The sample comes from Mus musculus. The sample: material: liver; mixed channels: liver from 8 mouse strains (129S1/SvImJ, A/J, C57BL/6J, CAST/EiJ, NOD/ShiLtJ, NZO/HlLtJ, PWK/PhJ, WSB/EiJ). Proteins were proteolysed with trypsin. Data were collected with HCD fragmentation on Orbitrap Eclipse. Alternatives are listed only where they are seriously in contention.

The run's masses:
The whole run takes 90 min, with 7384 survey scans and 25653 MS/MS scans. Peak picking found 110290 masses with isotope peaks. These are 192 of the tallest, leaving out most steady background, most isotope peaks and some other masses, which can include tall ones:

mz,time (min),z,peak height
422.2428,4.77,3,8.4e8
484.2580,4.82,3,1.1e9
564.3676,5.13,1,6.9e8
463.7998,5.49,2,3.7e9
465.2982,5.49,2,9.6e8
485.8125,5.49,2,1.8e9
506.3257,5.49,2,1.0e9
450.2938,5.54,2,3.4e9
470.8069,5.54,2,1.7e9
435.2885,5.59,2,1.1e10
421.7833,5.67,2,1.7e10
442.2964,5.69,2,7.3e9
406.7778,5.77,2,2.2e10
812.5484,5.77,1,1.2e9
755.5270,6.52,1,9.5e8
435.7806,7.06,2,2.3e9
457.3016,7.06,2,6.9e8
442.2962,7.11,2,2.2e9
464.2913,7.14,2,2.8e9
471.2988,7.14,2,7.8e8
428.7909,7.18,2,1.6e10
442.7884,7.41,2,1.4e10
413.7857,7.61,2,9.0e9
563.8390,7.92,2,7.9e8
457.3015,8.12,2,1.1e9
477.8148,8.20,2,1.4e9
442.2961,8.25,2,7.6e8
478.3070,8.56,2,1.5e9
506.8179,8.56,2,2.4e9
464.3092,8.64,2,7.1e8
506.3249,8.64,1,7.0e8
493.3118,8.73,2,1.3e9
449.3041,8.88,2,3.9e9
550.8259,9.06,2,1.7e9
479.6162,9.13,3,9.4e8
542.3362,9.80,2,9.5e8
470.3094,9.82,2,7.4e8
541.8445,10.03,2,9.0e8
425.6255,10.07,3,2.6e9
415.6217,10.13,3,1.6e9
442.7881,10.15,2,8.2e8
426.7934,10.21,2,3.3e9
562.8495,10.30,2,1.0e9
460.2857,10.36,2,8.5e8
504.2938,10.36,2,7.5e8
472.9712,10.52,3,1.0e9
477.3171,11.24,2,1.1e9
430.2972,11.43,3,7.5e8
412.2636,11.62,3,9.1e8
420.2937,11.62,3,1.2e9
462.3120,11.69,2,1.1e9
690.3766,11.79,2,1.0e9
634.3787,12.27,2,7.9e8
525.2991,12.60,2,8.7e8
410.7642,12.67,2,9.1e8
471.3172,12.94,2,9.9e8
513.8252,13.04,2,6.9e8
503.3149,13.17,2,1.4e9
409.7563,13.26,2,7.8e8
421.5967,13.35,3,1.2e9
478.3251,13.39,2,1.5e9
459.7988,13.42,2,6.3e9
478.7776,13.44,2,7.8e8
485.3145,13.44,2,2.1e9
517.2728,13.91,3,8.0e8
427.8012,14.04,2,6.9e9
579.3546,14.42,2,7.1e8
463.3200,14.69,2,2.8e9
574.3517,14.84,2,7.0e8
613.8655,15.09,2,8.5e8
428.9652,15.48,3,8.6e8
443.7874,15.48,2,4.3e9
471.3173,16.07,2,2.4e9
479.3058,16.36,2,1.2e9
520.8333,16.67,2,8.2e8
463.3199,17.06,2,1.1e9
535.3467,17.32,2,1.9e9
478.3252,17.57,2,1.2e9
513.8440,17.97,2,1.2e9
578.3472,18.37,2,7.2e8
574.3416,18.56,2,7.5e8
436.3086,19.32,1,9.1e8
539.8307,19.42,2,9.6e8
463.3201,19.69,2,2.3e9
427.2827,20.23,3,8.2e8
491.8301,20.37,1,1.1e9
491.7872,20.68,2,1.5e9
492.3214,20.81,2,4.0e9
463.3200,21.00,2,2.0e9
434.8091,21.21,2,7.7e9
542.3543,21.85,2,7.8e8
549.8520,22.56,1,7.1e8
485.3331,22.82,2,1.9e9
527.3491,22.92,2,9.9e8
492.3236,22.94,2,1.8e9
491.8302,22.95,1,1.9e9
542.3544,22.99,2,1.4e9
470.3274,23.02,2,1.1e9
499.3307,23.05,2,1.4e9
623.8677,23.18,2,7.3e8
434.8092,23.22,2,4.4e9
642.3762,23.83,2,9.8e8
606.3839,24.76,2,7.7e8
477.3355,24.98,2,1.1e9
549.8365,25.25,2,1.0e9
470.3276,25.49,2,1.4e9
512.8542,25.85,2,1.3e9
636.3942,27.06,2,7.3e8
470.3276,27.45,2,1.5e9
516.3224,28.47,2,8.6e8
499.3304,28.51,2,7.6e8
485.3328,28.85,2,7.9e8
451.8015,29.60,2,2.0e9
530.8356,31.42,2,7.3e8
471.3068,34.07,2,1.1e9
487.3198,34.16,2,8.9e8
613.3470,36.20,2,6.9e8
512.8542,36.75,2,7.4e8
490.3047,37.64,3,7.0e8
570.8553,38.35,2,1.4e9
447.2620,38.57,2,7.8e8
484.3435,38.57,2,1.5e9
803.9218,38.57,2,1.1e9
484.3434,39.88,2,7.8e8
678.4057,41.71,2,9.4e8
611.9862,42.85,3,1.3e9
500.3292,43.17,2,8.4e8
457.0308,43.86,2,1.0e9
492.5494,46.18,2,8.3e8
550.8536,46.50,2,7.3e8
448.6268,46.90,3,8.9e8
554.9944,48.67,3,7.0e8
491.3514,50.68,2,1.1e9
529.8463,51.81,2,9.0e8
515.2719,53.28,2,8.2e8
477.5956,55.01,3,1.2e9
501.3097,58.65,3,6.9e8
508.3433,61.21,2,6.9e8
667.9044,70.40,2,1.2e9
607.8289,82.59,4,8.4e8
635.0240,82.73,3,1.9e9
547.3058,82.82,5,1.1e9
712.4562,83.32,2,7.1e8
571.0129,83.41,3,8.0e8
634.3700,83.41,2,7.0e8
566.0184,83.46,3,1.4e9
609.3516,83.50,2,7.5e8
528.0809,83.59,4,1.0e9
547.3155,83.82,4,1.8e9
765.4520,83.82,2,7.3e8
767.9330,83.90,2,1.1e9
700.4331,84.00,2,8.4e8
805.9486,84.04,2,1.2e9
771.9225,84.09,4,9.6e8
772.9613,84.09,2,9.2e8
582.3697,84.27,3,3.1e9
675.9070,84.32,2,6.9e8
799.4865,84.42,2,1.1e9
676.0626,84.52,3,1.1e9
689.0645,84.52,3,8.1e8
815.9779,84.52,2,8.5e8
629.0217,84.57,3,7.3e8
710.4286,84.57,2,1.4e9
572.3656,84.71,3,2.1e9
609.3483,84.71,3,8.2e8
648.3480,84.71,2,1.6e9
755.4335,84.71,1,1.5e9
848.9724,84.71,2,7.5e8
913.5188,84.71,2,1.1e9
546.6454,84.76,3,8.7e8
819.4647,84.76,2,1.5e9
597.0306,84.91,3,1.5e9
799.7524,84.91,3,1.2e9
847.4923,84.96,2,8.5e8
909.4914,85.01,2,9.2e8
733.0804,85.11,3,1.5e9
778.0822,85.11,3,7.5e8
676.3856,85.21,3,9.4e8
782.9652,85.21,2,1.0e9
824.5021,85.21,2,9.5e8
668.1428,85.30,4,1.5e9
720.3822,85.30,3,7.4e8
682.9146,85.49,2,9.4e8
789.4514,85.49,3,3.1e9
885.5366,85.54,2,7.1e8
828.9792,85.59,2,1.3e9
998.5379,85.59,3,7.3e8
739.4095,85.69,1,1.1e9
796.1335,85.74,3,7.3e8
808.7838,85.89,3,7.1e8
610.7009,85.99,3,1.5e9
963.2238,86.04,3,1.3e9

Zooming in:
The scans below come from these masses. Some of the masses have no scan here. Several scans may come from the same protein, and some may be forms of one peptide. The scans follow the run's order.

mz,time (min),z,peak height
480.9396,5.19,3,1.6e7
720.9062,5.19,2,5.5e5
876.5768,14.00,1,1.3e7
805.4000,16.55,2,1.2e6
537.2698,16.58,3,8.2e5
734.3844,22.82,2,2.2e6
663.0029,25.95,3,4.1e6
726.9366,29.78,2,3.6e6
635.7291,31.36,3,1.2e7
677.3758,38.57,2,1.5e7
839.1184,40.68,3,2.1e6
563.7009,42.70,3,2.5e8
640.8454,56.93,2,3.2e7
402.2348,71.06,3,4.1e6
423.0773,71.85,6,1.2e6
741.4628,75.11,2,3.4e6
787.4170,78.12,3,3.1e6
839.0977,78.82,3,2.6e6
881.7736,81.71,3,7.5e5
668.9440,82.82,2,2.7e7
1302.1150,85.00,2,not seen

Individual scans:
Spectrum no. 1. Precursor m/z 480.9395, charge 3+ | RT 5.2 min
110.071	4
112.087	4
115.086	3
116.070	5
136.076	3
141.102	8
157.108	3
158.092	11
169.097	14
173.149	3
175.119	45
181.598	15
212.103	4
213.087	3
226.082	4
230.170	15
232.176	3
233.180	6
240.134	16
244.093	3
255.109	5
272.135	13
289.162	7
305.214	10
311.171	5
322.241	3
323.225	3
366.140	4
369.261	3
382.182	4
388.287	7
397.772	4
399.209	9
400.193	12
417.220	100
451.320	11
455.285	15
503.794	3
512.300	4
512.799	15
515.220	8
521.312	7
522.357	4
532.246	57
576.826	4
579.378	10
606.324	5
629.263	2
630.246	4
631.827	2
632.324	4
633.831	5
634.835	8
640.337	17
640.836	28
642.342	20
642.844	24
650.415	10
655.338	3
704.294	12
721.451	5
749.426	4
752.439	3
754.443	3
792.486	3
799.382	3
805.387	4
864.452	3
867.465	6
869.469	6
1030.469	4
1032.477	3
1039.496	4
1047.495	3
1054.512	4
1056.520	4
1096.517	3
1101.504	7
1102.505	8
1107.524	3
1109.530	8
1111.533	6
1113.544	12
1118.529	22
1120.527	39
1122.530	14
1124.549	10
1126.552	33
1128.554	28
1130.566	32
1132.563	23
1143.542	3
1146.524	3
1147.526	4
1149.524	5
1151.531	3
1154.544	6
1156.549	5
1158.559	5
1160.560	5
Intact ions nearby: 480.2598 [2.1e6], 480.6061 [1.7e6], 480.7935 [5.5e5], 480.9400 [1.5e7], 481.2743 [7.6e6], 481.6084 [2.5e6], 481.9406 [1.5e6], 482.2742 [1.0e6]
Explained peaks:
y1 +R 175.119
y2 +N 289.162
y3 +Q 417.220
y4 +D 532.246
y6 +GD 704.294
b1++ +[TMTpro]-K[TMTpro] 369.261
b2++ +G 397.772
b3++ +D 455.285
b4++ +D 512.799
b5++ +Q 576.826
y1-H2O 157.108
y1-NH3 158.092
y2-NH3 272.135
y3-H2O 399.209
y3-NH3 400.193
y4-NH3 515.220
y5-H2O 629.263
y5-NH3 630.246
b4-H2O++ 503.794
imm. R-NH3 112.087
whole tag 305.214
Likeliest peptide: [TMTpro]-K[TMTpro]GDDQNR (prob. 99%)

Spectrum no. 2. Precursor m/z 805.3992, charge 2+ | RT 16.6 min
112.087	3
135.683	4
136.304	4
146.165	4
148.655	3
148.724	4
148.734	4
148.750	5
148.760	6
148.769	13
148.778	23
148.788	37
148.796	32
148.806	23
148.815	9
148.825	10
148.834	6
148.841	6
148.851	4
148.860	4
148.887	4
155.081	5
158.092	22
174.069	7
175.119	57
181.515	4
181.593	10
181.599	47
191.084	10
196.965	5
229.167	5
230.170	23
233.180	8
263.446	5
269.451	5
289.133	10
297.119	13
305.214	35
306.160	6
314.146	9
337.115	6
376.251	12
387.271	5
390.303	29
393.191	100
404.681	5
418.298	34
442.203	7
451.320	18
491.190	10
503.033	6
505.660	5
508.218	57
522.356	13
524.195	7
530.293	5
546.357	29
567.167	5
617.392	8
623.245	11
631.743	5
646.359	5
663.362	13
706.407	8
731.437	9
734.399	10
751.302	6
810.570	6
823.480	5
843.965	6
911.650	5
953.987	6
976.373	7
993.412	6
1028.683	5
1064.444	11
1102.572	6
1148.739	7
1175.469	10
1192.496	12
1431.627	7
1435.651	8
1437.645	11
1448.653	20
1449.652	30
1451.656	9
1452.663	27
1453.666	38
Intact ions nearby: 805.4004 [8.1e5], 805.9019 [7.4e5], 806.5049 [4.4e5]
Explained peaks:
y1 +R 175.119
y2 +M 306.160
y3 +S 393.191
y4 +D 508.218
y5 +D 623.245
y6 +Q 751.302
y8 +NQ 993.412
y9 +A 1064.444
y10 +Q 1192.496
b1 +[TMTpro]-I 418.298
b2 +Q 546.357
b3 +A 617.392
b4 +N 731.437
b7 +QQD 1102.572
y1-NH3 158.092
y2-NH3 289.133
y4-NH3 491.190
y8-NH3 976.373
y10-NH3 1175.469
a1 390.303
internal QAN 314.146
internal QANQ 442.203
imm. R-NH3 112.087
whole tag 305.214
Likeliest peptide: [TMTpro]-IQANQQDDSMR (prob. 99%)

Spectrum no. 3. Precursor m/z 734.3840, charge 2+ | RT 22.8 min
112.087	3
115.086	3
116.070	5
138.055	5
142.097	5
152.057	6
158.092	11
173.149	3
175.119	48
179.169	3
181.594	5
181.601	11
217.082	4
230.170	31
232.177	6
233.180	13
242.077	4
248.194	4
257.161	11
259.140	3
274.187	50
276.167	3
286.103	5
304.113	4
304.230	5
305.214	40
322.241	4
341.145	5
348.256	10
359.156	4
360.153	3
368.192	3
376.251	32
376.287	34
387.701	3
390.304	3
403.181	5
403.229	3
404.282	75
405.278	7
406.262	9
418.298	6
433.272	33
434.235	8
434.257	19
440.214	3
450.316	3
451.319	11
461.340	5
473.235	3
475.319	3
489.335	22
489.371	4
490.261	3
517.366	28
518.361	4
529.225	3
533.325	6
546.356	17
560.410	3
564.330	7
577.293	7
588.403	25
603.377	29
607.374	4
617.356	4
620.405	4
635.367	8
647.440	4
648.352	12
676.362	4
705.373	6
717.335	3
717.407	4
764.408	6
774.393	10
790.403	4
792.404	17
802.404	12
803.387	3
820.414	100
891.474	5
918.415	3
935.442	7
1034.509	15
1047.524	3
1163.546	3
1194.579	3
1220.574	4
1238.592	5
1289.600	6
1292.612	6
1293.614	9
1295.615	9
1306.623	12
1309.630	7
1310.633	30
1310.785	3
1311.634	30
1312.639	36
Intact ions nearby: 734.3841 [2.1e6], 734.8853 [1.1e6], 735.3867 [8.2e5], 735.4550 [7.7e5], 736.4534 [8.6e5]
Explained peaks:
y1 +R 175.119
y2 +V 274.187
y3 +E 403.229
y4 +S 490.261
y5 +S 577.293
y6 +V 676.362
y8 +GS 820.414
y9 +D 935.442
y10 +V 1034.509
b1 +[TMTpro]-E 434.257
b2 +V 533.325
b3 +D 648.352
b4 +G 705.373
b5 +S 792.404
b6 +V 891.474
b9 +SSE 1194.579
y1-NH3 158.092
y2-NH3 257.161
y4-NH3 473.235
y8-H2O 802.404
y8-NH3 803.387
y9-NH3 918.415
b5-H2O 774.393
b8-H2O 1047.524
a1 406.262
a5 764.408
internal SSE-H2O 286.103
internal SSE 304.113
internal VDGS 359.156
internal VSSE 403.181
imm. R-NH3 112.087
whole tag 305.214
Likeliest peptide: [TMTpro]-EVDGSVSSEVR (prob. 99%)

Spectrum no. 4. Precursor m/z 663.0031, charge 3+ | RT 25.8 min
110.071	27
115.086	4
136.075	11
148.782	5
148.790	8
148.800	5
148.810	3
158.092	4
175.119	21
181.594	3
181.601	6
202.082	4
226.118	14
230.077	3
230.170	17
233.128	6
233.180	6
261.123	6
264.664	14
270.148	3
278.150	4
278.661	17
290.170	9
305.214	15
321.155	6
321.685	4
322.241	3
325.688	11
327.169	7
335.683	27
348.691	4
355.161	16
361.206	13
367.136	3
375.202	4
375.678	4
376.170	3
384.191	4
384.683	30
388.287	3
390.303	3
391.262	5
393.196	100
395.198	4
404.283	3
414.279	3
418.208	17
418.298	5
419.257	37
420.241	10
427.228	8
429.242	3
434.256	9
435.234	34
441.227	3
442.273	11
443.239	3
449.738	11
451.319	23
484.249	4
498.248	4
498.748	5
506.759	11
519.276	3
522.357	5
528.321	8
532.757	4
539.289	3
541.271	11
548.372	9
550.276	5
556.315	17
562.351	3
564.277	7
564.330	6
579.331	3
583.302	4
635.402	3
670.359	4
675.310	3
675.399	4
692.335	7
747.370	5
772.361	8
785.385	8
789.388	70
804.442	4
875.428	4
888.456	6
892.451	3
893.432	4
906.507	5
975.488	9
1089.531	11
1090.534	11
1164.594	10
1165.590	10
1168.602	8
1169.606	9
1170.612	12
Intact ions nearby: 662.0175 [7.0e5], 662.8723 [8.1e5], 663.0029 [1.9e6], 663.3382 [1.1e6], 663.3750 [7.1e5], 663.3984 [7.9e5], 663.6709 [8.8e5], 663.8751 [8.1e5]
Explained peaks:
y1 +R 175.119
y3 +PY 435.234
y4 +E 564.277
y5 +Q 692.335
y6 +P 789.388
y6++ 395.198
y7 +V 888.456
y8 +S 975.488
y9 +N 1089.531
b1 +[TMTpro]-N 419.257
b2 +H 556.315
b2++ 278.661
b3 +N 670.359
b3++ 335.683
b4 +D 785.385
b4++ 393.196
b5++ +L 449.738
b6++ +N 506.759
b7++ +S 550.276
y1-NH3 158.092
y2-NH3 321.155
y3-NH3 418.208
y5-NH3 675.310
y6-NH3 772.361
b2-NH3 539.289
b2-NH3++ 270.148
b3-NH3++ 327.169
b4-H2O++ 384.191
b4-NH3++ 384.683
b5-NH3++ 441.227
b6-NH3++ 498.248
b7-H2O++ 541.271
a1 391.262
a2 528.321
internal NS 202.082
internal PQ 226.118
internal ND 230.077
internal PY-CO 233.128
internal PY 261.123
internal PQE 355.161
internal HND 367.136
imm. H 110.071
imm. Y 136.075
whole tag 305.214
b6-NH3++ iso1 498.748
y9 iso1 1090.534
Likeliest peptide: [TMTpro]-NHNDLNSVPQEPYR (prob. 99%)

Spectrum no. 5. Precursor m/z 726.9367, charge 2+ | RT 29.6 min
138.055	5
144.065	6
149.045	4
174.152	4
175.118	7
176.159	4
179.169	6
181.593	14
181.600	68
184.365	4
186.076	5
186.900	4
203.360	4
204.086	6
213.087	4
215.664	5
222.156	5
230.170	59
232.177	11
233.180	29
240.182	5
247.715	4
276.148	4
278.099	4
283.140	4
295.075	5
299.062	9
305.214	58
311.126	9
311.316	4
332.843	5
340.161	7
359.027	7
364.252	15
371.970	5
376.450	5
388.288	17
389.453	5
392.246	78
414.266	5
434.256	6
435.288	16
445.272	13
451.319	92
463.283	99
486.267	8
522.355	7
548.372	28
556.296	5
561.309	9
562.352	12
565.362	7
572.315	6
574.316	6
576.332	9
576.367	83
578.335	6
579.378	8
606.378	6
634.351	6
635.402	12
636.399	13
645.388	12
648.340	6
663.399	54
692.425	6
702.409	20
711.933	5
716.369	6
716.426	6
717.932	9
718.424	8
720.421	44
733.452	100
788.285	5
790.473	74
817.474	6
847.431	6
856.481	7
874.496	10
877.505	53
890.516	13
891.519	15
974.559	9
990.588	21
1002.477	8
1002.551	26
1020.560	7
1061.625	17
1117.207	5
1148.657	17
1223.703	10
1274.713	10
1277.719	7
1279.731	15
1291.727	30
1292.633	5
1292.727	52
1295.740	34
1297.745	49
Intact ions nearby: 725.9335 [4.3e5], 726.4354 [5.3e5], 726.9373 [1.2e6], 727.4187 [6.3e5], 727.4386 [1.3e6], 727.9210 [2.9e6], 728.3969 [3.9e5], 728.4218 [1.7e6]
Explained peaks:
y1 +K[TMTpro] 451.319
y2 +Q 579.378
y3 +G 636.399
y4 +P 733.452
y5 +G 790.473
y6 +S 877.505
y7 +L 990.588
y8 +A 1061.625
b1 +[TMTpro]-S 392.246
b2 +A 463.283
b3 +L 576.367
b4 +S 663.399
b5 +G 720.421
b6 +P 817.474
b7 +G 874.496
b8 +Q 1002.551
y2-NH3 562.352
y4-NH3 716.426
b2-H2O 445.272
b4-H2O 645.388
b5-H2O 702.409
b7-H2O 856.481
a1 364.252
a2 435.288
a3 548.372
a4 635.402
a5 692.425
a8 974.559
precursor-H2O++ 717.932
precursor-NH3++ 718.424
internal PGQ 283.140
internal GPGQ 340.161
whole tag 305.214
Likeliest peptide: [TMTpro]-SALSGPGQK[TMTpro] (prob. 99%)

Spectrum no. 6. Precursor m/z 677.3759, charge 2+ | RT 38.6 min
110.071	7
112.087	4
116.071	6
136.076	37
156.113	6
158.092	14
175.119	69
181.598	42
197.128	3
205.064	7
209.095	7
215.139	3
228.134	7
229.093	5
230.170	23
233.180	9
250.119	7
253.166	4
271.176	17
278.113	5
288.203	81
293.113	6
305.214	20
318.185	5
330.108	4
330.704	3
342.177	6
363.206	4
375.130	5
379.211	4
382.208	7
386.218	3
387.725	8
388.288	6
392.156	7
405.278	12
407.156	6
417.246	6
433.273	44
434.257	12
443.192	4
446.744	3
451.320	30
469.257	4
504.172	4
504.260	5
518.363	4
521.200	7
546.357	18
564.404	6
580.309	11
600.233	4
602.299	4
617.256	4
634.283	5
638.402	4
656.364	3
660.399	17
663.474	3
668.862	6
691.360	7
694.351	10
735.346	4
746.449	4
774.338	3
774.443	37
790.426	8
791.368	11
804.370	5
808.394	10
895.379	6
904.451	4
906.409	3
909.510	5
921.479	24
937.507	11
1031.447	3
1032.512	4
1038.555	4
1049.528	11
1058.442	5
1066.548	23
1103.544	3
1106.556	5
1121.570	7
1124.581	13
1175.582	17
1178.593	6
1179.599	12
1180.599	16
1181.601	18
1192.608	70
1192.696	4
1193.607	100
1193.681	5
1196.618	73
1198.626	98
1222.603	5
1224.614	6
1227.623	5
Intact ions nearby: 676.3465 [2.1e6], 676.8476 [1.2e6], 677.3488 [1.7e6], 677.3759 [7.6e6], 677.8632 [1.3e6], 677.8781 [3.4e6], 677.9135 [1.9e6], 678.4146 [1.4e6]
Explained peaks:
y1 +R 175.119
y2 +I 288.203
y3 +E 417.246
y4 +Y 580.309
y5 +N 694.351
y6 +N 808.394
y7 +L 921.479
b1 +[TMTpro]-Q 433.273
b2 +L 546.357
b3 +N 660.399
b4 +N 774.443
b5 +Y 937.507
b6 +E 1066.548
y1-NH3 158.092
y2-NH3 271.176
y6-NH3 791.368
y7-NH3 904.451
b6-NH3 1049.528
a1 405.278
a2 518.363
a4 746.449
a5 909.510
a6 1038.555
precursor-NH3++ 668.862
internal LNN 342.177
internal NNY 392.156
internal NYE 407.156
internal NNYE 521.200
imm. R-NH3 112.087
imm. Y 136.076
whole tag 305.214
Likeliest peptide: [TMTpro]-QLNNYEIR (prob. 99%)

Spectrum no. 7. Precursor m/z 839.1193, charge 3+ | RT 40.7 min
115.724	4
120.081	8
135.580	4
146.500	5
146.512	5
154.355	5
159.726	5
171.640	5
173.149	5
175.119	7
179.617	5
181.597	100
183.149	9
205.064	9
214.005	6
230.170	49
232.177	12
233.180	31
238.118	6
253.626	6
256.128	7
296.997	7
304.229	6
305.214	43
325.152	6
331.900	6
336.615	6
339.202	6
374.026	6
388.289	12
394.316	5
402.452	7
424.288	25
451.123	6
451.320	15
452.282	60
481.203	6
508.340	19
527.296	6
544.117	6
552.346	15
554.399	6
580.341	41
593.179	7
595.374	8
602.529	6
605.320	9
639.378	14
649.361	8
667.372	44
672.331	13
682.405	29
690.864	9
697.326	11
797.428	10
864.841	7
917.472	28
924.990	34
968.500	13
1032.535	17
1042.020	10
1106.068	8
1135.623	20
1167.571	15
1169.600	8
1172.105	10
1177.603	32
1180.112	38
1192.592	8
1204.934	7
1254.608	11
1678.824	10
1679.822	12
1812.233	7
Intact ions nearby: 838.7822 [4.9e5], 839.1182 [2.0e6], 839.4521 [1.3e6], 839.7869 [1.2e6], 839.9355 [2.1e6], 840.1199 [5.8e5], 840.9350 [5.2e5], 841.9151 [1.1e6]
Explained peaks:
y1 +K[TMTpro] 451.320
y2 +G 508.340
y3 +S 595.374
y4 +S 682.405
y5 +D 797.428
y8 +PIQ 1135.623
y15++ 924.990
y16++ +S 968.500
y17++ +Q 1032.535
b1 +[TMTpro]-F 452.282
b2 +Q 580.341
b3 +S 667.372
b10++ 690.864
b14++ 917.472
b3-H2O 649.361
a1 424.288
a2 552.346
a3 639.378
internal PGT-H2O 238.118
internal PGT 256.128
internal PIQ 339.202
imm. F 120.081
whole tag 305.214
Likeliest peptide: [TMTpro]-FQSPGTQSSRPIQDSSGK[TMTpro] (prob. 99%)

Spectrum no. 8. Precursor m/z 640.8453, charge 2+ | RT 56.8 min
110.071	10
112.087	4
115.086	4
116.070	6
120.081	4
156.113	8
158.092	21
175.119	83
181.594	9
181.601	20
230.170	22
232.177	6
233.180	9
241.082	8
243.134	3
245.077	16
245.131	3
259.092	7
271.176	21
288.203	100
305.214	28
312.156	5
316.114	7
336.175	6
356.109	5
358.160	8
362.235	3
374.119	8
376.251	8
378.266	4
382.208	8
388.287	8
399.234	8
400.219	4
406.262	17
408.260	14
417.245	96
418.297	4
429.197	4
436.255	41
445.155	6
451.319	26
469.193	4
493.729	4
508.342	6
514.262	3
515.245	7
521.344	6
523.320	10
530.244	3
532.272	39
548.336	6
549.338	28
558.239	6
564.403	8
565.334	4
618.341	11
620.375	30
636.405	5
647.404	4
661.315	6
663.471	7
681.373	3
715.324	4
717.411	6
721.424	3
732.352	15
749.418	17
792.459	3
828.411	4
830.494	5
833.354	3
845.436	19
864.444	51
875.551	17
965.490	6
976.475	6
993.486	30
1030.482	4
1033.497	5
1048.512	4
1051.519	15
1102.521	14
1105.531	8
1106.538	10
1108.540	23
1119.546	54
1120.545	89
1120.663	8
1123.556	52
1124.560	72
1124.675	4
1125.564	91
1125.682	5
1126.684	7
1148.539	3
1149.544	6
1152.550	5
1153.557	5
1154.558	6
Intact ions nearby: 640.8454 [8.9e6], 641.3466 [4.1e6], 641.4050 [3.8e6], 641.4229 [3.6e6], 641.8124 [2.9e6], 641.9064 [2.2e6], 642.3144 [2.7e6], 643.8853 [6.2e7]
Explained peaks:
y1 +R 175.119
y2 +L 288.203
y3 +E 417.245
y4 +D 532.272
y5 +E 661.315
y6 +A 732.352
y7 +L 845.436
b1 +[TMTpro]-M 436.255
b2 +L 549.338
b3 +A 620.375
b4 +E 749.418
b5 +D 864.444
b6 +E 993.486
y1-NH3 158.092
y2-NH3 271.176
y3-H2O 399.234
y3-NH3 400.219
y4-H2O 514.262
y4-NH3 515.245
y6-NH3 715.324
y7-NH3 828.411
a1 408.260
a2 521.344
a4 721.424
a6 965.490
internal EL 243.134
internal ED 245.077
internal AED 316.114
internal EDE-H2O 356.109
internal DEL 358.160
internal EDE 374.119
internal LAED 429.197
internal AEDE 445.155
imm. R-NH3 112.087
whole tag 305.214
Likeliest peptide: [TMTpro]-MLAEDELR (prob. 99%)

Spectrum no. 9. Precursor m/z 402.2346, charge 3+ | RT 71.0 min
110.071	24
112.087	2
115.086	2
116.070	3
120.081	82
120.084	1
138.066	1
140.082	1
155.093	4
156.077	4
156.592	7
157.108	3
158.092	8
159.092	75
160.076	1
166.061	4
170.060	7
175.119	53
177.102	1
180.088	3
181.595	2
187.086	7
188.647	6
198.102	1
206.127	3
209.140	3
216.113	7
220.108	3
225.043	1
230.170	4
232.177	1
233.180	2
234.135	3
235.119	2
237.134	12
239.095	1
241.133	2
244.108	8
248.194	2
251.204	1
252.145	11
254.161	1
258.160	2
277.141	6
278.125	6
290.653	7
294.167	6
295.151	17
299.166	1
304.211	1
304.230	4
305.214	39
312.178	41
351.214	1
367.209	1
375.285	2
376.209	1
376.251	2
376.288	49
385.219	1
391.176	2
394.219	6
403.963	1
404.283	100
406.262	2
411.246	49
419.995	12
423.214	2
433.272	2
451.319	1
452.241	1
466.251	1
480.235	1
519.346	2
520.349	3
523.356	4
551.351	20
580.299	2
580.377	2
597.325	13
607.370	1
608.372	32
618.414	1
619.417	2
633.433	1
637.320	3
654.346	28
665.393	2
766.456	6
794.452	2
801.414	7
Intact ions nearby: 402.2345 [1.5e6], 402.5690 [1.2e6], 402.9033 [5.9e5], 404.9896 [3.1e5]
Explained peaks:
y1 +R 175.119
y2 +H 312.178
y2++ 156.592
y3 +V 411.246
y3++ 206.127
y4 +W 597.325
y4++ 299.166
y5 +G 654.346
y6 +F 801.414
b1 +[TMTpro]-V 404.283
b2 +F 551.351
b3 +G 608.372
b4 +W 794.452
y1-H2O 157.108
y1-NH3 158.092
y2-H2O 294.167
y2-NH3 295.151
y3-NH3 394.219
y4-NH3 580.299
y4-NH3++ 290.653
y5-NH3 637.320
a1 376.288
a2 523.356
a3 580.377
a4 766.456
internal VH-CO 209.140
internal GW-CO 216.113
internal VH 237.134
internal GW 244.108
internal FGW 391.176
internal WVH 423.214
internal GWVH 480.235
imm. H 110.071
imm. R-NH3 112.087
imm. F 120.081
imm. W 159.092
whole tag 305.214
Likeliest peptide: [TMTpro]-VFGWVHR (prob. 99%)

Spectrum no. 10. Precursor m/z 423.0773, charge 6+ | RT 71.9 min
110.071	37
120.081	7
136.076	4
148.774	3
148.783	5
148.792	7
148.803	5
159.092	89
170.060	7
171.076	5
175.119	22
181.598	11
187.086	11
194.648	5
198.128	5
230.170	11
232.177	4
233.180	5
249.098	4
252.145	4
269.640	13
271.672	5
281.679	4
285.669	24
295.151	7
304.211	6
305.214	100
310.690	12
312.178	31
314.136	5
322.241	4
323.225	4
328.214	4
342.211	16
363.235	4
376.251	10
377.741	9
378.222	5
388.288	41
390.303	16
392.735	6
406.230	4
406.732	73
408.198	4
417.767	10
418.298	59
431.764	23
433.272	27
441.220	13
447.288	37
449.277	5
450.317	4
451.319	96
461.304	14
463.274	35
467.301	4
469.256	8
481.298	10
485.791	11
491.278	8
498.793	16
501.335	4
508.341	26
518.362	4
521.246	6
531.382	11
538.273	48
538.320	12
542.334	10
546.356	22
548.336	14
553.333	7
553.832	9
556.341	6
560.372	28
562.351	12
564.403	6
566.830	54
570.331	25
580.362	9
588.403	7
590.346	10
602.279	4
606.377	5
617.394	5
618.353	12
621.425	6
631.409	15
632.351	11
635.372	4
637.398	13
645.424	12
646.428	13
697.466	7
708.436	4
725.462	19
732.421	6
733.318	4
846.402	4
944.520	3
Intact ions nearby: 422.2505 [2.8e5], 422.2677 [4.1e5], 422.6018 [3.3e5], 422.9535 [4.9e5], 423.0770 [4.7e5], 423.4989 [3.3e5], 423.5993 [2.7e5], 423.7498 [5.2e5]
Explained peaks:
y1 +R 175.119
y2 +H 312.178
y3 +E 441.220
y4 +P 538.273
y4++ 269.640
y5++ +K[TMTpro] 485.791
y6++ +L 542.334
y7++ +W 635.372
b1 +[TMTpro]-L 418.298
b2 +L 531.382
b3 +G 588.403
b4 +H 725.462
b4++ 363.235
b5++ +H 431.764
b6++ +V 481.298
b7++ +N 538.320
b8++ +G 566.830
b8+++ 378.222
b9++ +M 632.351
y2-NH3 295.151
y4-NH3 521.246
a1 390.303
a4 697.466
internal HVNG 408.198
imm. H 110.071
imm. W 159.092
whole tag 305.214
Likeliest peptide: [TMTpro]-LLGHHVNGMWLK[TMTpro]PEHR picked at isotope +1 (prob. 99%)

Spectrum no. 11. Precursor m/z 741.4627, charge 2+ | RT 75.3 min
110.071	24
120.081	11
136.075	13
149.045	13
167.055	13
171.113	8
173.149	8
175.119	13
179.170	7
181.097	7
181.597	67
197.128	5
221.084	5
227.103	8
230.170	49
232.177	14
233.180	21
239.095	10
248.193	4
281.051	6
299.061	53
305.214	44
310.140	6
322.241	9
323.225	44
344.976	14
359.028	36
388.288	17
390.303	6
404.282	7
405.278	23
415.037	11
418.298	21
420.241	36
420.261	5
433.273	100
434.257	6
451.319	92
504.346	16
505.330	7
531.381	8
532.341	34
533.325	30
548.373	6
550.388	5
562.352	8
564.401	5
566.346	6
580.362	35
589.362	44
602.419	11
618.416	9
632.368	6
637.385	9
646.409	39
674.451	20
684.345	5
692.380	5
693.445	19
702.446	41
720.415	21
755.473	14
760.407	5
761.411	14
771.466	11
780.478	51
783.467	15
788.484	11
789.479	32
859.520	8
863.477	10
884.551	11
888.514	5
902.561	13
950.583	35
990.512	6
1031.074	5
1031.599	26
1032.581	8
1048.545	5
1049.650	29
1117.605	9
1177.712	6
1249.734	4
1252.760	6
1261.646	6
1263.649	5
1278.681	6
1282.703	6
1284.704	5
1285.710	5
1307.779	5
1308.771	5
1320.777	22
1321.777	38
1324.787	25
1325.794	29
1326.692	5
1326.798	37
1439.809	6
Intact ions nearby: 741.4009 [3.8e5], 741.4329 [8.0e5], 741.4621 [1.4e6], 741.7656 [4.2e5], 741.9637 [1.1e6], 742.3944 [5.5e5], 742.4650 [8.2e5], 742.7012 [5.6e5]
Explained peaks:
y1 +K[TMTpro] 451.319
y2 +E 580.362
y3 +L 693.445
y4 +S 780.478
y6 +GI 950.583
y7 +V 1049.650
b1 +[TMTpro]-Q 433.273
b2 +V 532.341
b3 +G 589.362
b4 +I 702.446
b5 +S 789.479
b6 +L 902.561
b7 +E 1031.599
y2-H2O 562.352
b5-H2O 771.466
b6-H2O 884.551
a1 405.278
a2 504.346
a4 674.451
whole tag 305.214
Likeliest peptide: [TMTpro]-QVGISLEK[TMTpro] (prob. 99%)

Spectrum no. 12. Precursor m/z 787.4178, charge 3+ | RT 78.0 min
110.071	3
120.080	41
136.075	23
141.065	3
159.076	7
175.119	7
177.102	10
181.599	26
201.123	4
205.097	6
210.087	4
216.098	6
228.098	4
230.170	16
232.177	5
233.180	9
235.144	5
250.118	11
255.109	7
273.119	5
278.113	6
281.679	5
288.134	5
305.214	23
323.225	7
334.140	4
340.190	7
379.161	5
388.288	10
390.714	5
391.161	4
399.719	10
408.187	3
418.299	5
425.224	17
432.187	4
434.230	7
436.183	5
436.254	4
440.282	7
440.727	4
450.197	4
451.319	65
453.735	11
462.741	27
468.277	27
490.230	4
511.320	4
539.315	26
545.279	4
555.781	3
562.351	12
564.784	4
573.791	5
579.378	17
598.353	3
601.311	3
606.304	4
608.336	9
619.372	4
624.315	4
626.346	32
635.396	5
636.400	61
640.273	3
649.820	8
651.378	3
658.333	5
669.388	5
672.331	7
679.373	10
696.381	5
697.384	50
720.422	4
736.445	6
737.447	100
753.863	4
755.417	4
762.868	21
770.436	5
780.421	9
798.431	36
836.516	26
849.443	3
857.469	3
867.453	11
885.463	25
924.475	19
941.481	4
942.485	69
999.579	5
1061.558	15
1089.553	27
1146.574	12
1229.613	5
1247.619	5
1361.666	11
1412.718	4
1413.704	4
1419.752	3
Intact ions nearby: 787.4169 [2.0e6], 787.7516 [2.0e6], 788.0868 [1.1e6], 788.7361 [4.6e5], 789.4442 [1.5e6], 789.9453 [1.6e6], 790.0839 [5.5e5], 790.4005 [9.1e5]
Explained peaks:
y1 +K[TMTpro] 451.319
y2 +Q 579.378
y3 +G 636.400
y4 +T 737.447
y5 +V 836.516
y6 +Y 999.579
b1 +[TMTpro]-Y 468.277
b2 +A 539.315
b3 +S 626.346
b4 +A 697.384
b5 +T 798.431
b6 +S 885.463
b7 +G 942.485
b8 +F 1089.553
b9 +G 1146.574
b10 +T 1247.619
b11 +N 1361.666
y2-NH3 562.351
y2-NH3++ 281.679
y3-NH3 619.372
y4-NH3 720.422
b3-H2O 608.336
b4-H2O 679.373
b5-H2O 780.421
b6-H2O 867.453
b7-H2O 924.475
b10-H2O 1229.613
a1 440.282
a2 511.320
a3 598.353
a4 669.388
a5 770.436
a6 857.469
a8 1061.558
internal AS-H2O 141.065
internal AS 159.076
internal GF-CO 177.102
internal VT 201.123
internal GF 205.097
internal TN 216.098
internal NY-CO 250.118
internal GTN-H2O 255.109
internal GTN 273.119
internal NY 278.113
internal TNY 379.161
internal GTNY 436.183
imm. F 120.080
imm. Y 136.075
whole tag 305.214
Likeliest peptide: [TMTpro]-YASATSGFGTNYVTGQK[TMTpro] (prob. 99%)

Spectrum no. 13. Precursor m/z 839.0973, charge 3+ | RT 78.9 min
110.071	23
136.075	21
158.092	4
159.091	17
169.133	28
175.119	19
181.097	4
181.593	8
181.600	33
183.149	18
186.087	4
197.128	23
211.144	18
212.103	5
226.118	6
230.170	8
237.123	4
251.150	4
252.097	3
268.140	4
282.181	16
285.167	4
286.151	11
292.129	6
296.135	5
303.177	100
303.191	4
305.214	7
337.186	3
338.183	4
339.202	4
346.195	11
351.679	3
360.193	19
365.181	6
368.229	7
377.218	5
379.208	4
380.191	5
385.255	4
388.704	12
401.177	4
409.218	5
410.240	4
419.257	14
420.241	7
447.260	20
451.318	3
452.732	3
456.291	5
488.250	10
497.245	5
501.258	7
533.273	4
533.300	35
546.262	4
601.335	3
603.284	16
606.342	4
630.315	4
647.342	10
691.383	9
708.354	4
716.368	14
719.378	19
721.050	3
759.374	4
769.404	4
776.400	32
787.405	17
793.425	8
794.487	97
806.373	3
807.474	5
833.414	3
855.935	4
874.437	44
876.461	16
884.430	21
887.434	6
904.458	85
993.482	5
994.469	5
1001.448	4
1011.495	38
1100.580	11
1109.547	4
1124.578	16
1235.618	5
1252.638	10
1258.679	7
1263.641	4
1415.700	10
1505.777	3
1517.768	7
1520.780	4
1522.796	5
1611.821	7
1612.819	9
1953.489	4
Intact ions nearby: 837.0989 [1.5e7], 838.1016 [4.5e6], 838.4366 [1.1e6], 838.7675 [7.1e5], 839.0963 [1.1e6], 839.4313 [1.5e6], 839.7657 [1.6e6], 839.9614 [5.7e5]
Explained peaks:
y1 +R 175.119
y2 +Q 303.177
y4 +QD 546.262
y5 +G 603.284
y6 +I 716.368
y7 +A 787.405
y8 +S 874.437
y9 +H 1011.495
y10 +L 1124.578
y11 +Q 1252.638
y12 +Y 1415.700
y12++ 708.354
y14 +PV 1611.821
b1 +[TMTpro]-N 419.257
b2 +N 533.300
b3 +W 719.378
b4 +G 776.400
b5 +Q 904.458
b7 +PV 1100.580
b8 +Y 1263.641
y1-NH3 158.092
y2-H2O 285.167
y2-NH3 286.151
y3-NH3 401.177
y9-H2O 993.482
y9-NH3 994.469
y9-H2O++ 497.245
y11-NH3 1235.618
b4-NH3 759.374
b5-NH3 887.434
b12-H2O++ 855.935
a3 691.383
a5 876.461
precursor-NH3+++ 833.414
internal PV-CO 169.133
internal GQ 186.087
internal PV 197.128
internal QP 226.118
internal LH 251.150
internal YQ 292.129
internal HSA 296.135
internal LHS 338.183
internal PVY 360.193
internal QLH 379.208
internal LHSA 409.218
internal QPVY 488.250
internal PVYQL 601.335
imm. H 110.071
imm. Y 136.075
imm. W 159.091
whole tag 305.214
y14 iso1 1612.819
Likeliest peptide: [TMTpro]-NNWGQPVYQLHSAIGQDQR (prob. 99%)
Probably co-isolated: [TMTpro]-DSVYDPQLAPLR [z=2] - y3 385.255, y4 456.291, b3 606.342, b4 769.404, y7 794.487, b5 884.430, b7 1109.547, y11 1258.679

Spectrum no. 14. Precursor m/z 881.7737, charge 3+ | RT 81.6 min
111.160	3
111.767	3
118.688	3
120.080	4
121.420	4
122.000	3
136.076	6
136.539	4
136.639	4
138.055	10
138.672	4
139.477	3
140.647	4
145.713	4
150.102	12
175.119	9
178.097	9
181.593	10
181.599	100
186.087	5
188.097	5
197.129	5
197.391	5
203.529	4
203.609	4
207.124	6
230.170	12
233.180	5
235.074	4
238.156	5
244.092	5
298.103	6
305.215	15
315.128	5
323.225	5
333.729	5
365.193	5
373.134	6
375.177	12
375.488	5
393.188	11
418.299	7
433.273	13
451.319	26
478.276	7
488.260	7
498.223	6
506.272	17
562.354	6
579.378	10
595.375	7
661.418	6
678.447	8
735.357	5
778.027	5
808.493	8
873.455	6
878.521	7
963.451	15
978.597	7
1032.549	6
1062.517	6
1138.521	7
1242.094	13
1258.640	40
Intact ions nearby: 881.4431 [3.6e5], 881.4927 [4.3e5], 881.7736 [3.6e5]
Explained peaks: no ion series assigned
Likeliest peptide: unknown

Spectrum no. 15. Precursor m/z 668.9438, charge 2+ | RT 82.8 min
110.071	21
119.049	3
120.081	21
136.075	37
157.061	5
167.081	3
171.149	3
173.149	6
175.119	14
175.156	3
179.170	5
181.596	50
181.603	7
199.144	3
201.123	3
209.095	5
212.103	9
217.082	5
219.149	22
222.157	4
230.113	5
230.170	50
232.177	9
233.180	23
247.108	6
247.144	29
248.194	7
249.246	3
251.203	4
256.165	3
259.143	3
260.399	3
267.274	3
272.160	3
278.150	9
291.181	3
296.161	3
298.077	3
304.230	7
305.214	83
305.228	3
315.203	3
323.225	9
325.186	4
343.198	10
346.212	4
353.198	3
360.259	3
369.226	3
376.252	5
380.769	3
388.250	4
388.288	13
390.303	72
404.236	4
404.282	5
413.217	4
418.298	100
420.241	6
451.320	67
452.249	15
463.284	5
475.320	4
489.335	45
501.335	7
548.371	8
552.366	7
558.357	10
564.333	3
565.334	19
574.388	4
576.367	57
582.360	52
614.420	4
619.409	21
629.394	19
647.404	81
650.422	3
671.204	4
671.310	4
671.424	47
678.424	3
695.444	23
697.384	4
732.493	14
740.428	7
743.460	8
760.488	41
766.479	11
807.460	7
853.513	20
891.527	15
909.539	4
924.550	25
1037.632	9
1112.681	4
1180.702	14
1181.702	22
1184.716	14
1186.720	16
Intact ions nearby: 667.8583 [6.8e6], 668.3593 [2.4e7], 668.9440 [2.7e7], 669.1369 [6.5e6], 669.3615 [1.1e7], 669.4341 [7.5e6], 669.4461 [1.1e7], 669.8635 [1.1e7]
Explained peaks: no ion series assigned
Likeliest peptide: unknown

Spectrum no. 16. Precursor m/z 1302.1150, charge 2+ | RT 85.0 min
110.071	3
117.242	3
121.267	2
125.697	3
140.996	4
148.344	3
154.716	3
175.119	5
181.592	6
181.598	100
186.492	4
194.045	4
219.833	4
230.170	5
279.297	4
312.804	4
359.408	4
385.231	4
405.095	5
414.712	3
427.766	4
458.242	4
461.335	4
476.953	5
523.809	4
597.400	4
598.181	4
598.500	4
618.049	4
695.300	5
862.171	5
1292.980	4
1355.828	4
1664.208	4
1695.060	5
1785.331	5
Explained peaks: no ion series assigned
Likeliest peptide: none found

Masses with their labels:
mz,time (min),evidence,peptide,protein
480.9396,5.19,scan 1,[TMTpro]-K[TMTpro]GDDQNR,Cct3
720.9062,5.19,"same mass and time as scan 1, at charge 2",[TMTpro]-K[TMTpro]GDDQNR,Cct3
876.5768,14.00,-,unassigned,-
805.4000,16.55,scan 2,[TMTpro]-IQANQQDDSMR,Lsr
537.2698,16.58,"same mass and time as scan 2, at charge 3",[TMTpro]-IQANQQDDSMR,Lsr
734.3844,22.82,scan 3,[TMTpro]-EVDGSVSSEVR,Lsr
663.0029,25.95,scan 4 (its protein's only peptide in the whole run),[TMTpro]-NHNDLNSVPQEPYR,Gaa (rests on one peptide)
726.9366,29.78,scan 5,[TMTpro]-SALSGPGQK[TMTpro],Gckr
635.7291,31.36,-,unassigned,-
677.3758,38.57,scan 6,[TMTpro]-QLNNYEIR,A1cf
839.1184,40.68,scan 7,[TMTpro]-FQSPGTQSSRPIQDSSGK[TMTpro],Aldh16a1
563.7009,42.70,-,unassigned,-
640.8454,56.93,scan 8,[TMTpro]-MLAEDELR,Arf1 (or a close relative)
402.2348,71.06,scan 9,[TMTpro]-VFGWVHR,Nars1
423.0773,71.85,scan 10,[TMTpro]-LLGHHVNGMWLK[TMTpro]PEHR picked at isotope +1,Aldh16a1
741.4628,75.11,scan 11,[TMTpro]-QVGISLEK[TMTpro],Gckr
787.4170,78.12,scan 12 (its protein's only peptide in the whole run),[TMTpro]-YASATSGFGTNYVTGQK[TMTpro],Hsd17b7 (rests on one peptide)
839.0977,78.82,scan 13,[TMTpro]-NNWGQPVYQLHSAIGQDQR,A1cf
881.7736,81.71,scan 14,unassigned,-
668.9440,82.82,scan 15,unassigned,-
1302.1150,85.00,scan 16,unassigned,-

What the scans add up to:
- Scans 2 and 3: 2 peptides of Lipolysis-stimulated lipoprotein receptor (Lsr, Q99KG5). These scans cover residues 321-331 and 336-346 of its 594 residues.
- Scans 5 and 11: 2 peptides of Glucokinase regulatory protein (Gckr, Q91X44). These scans cover residues 319-326 and 603-611 of its 623 residues.
- Scans 6 and 13: 2 peptides of APOBEC1 complementation factor (A1cf, Q5YD48). These scans cover residues 115-122 and 458-476 of its 595 residues.
- Scans 7 and 10: 2 peptides of Aldehyde dehydrogenase family 16 member A1 (Aldh16a1, Q571I9). These scans cover residues 39-54 and 536-553 of its 802 residues.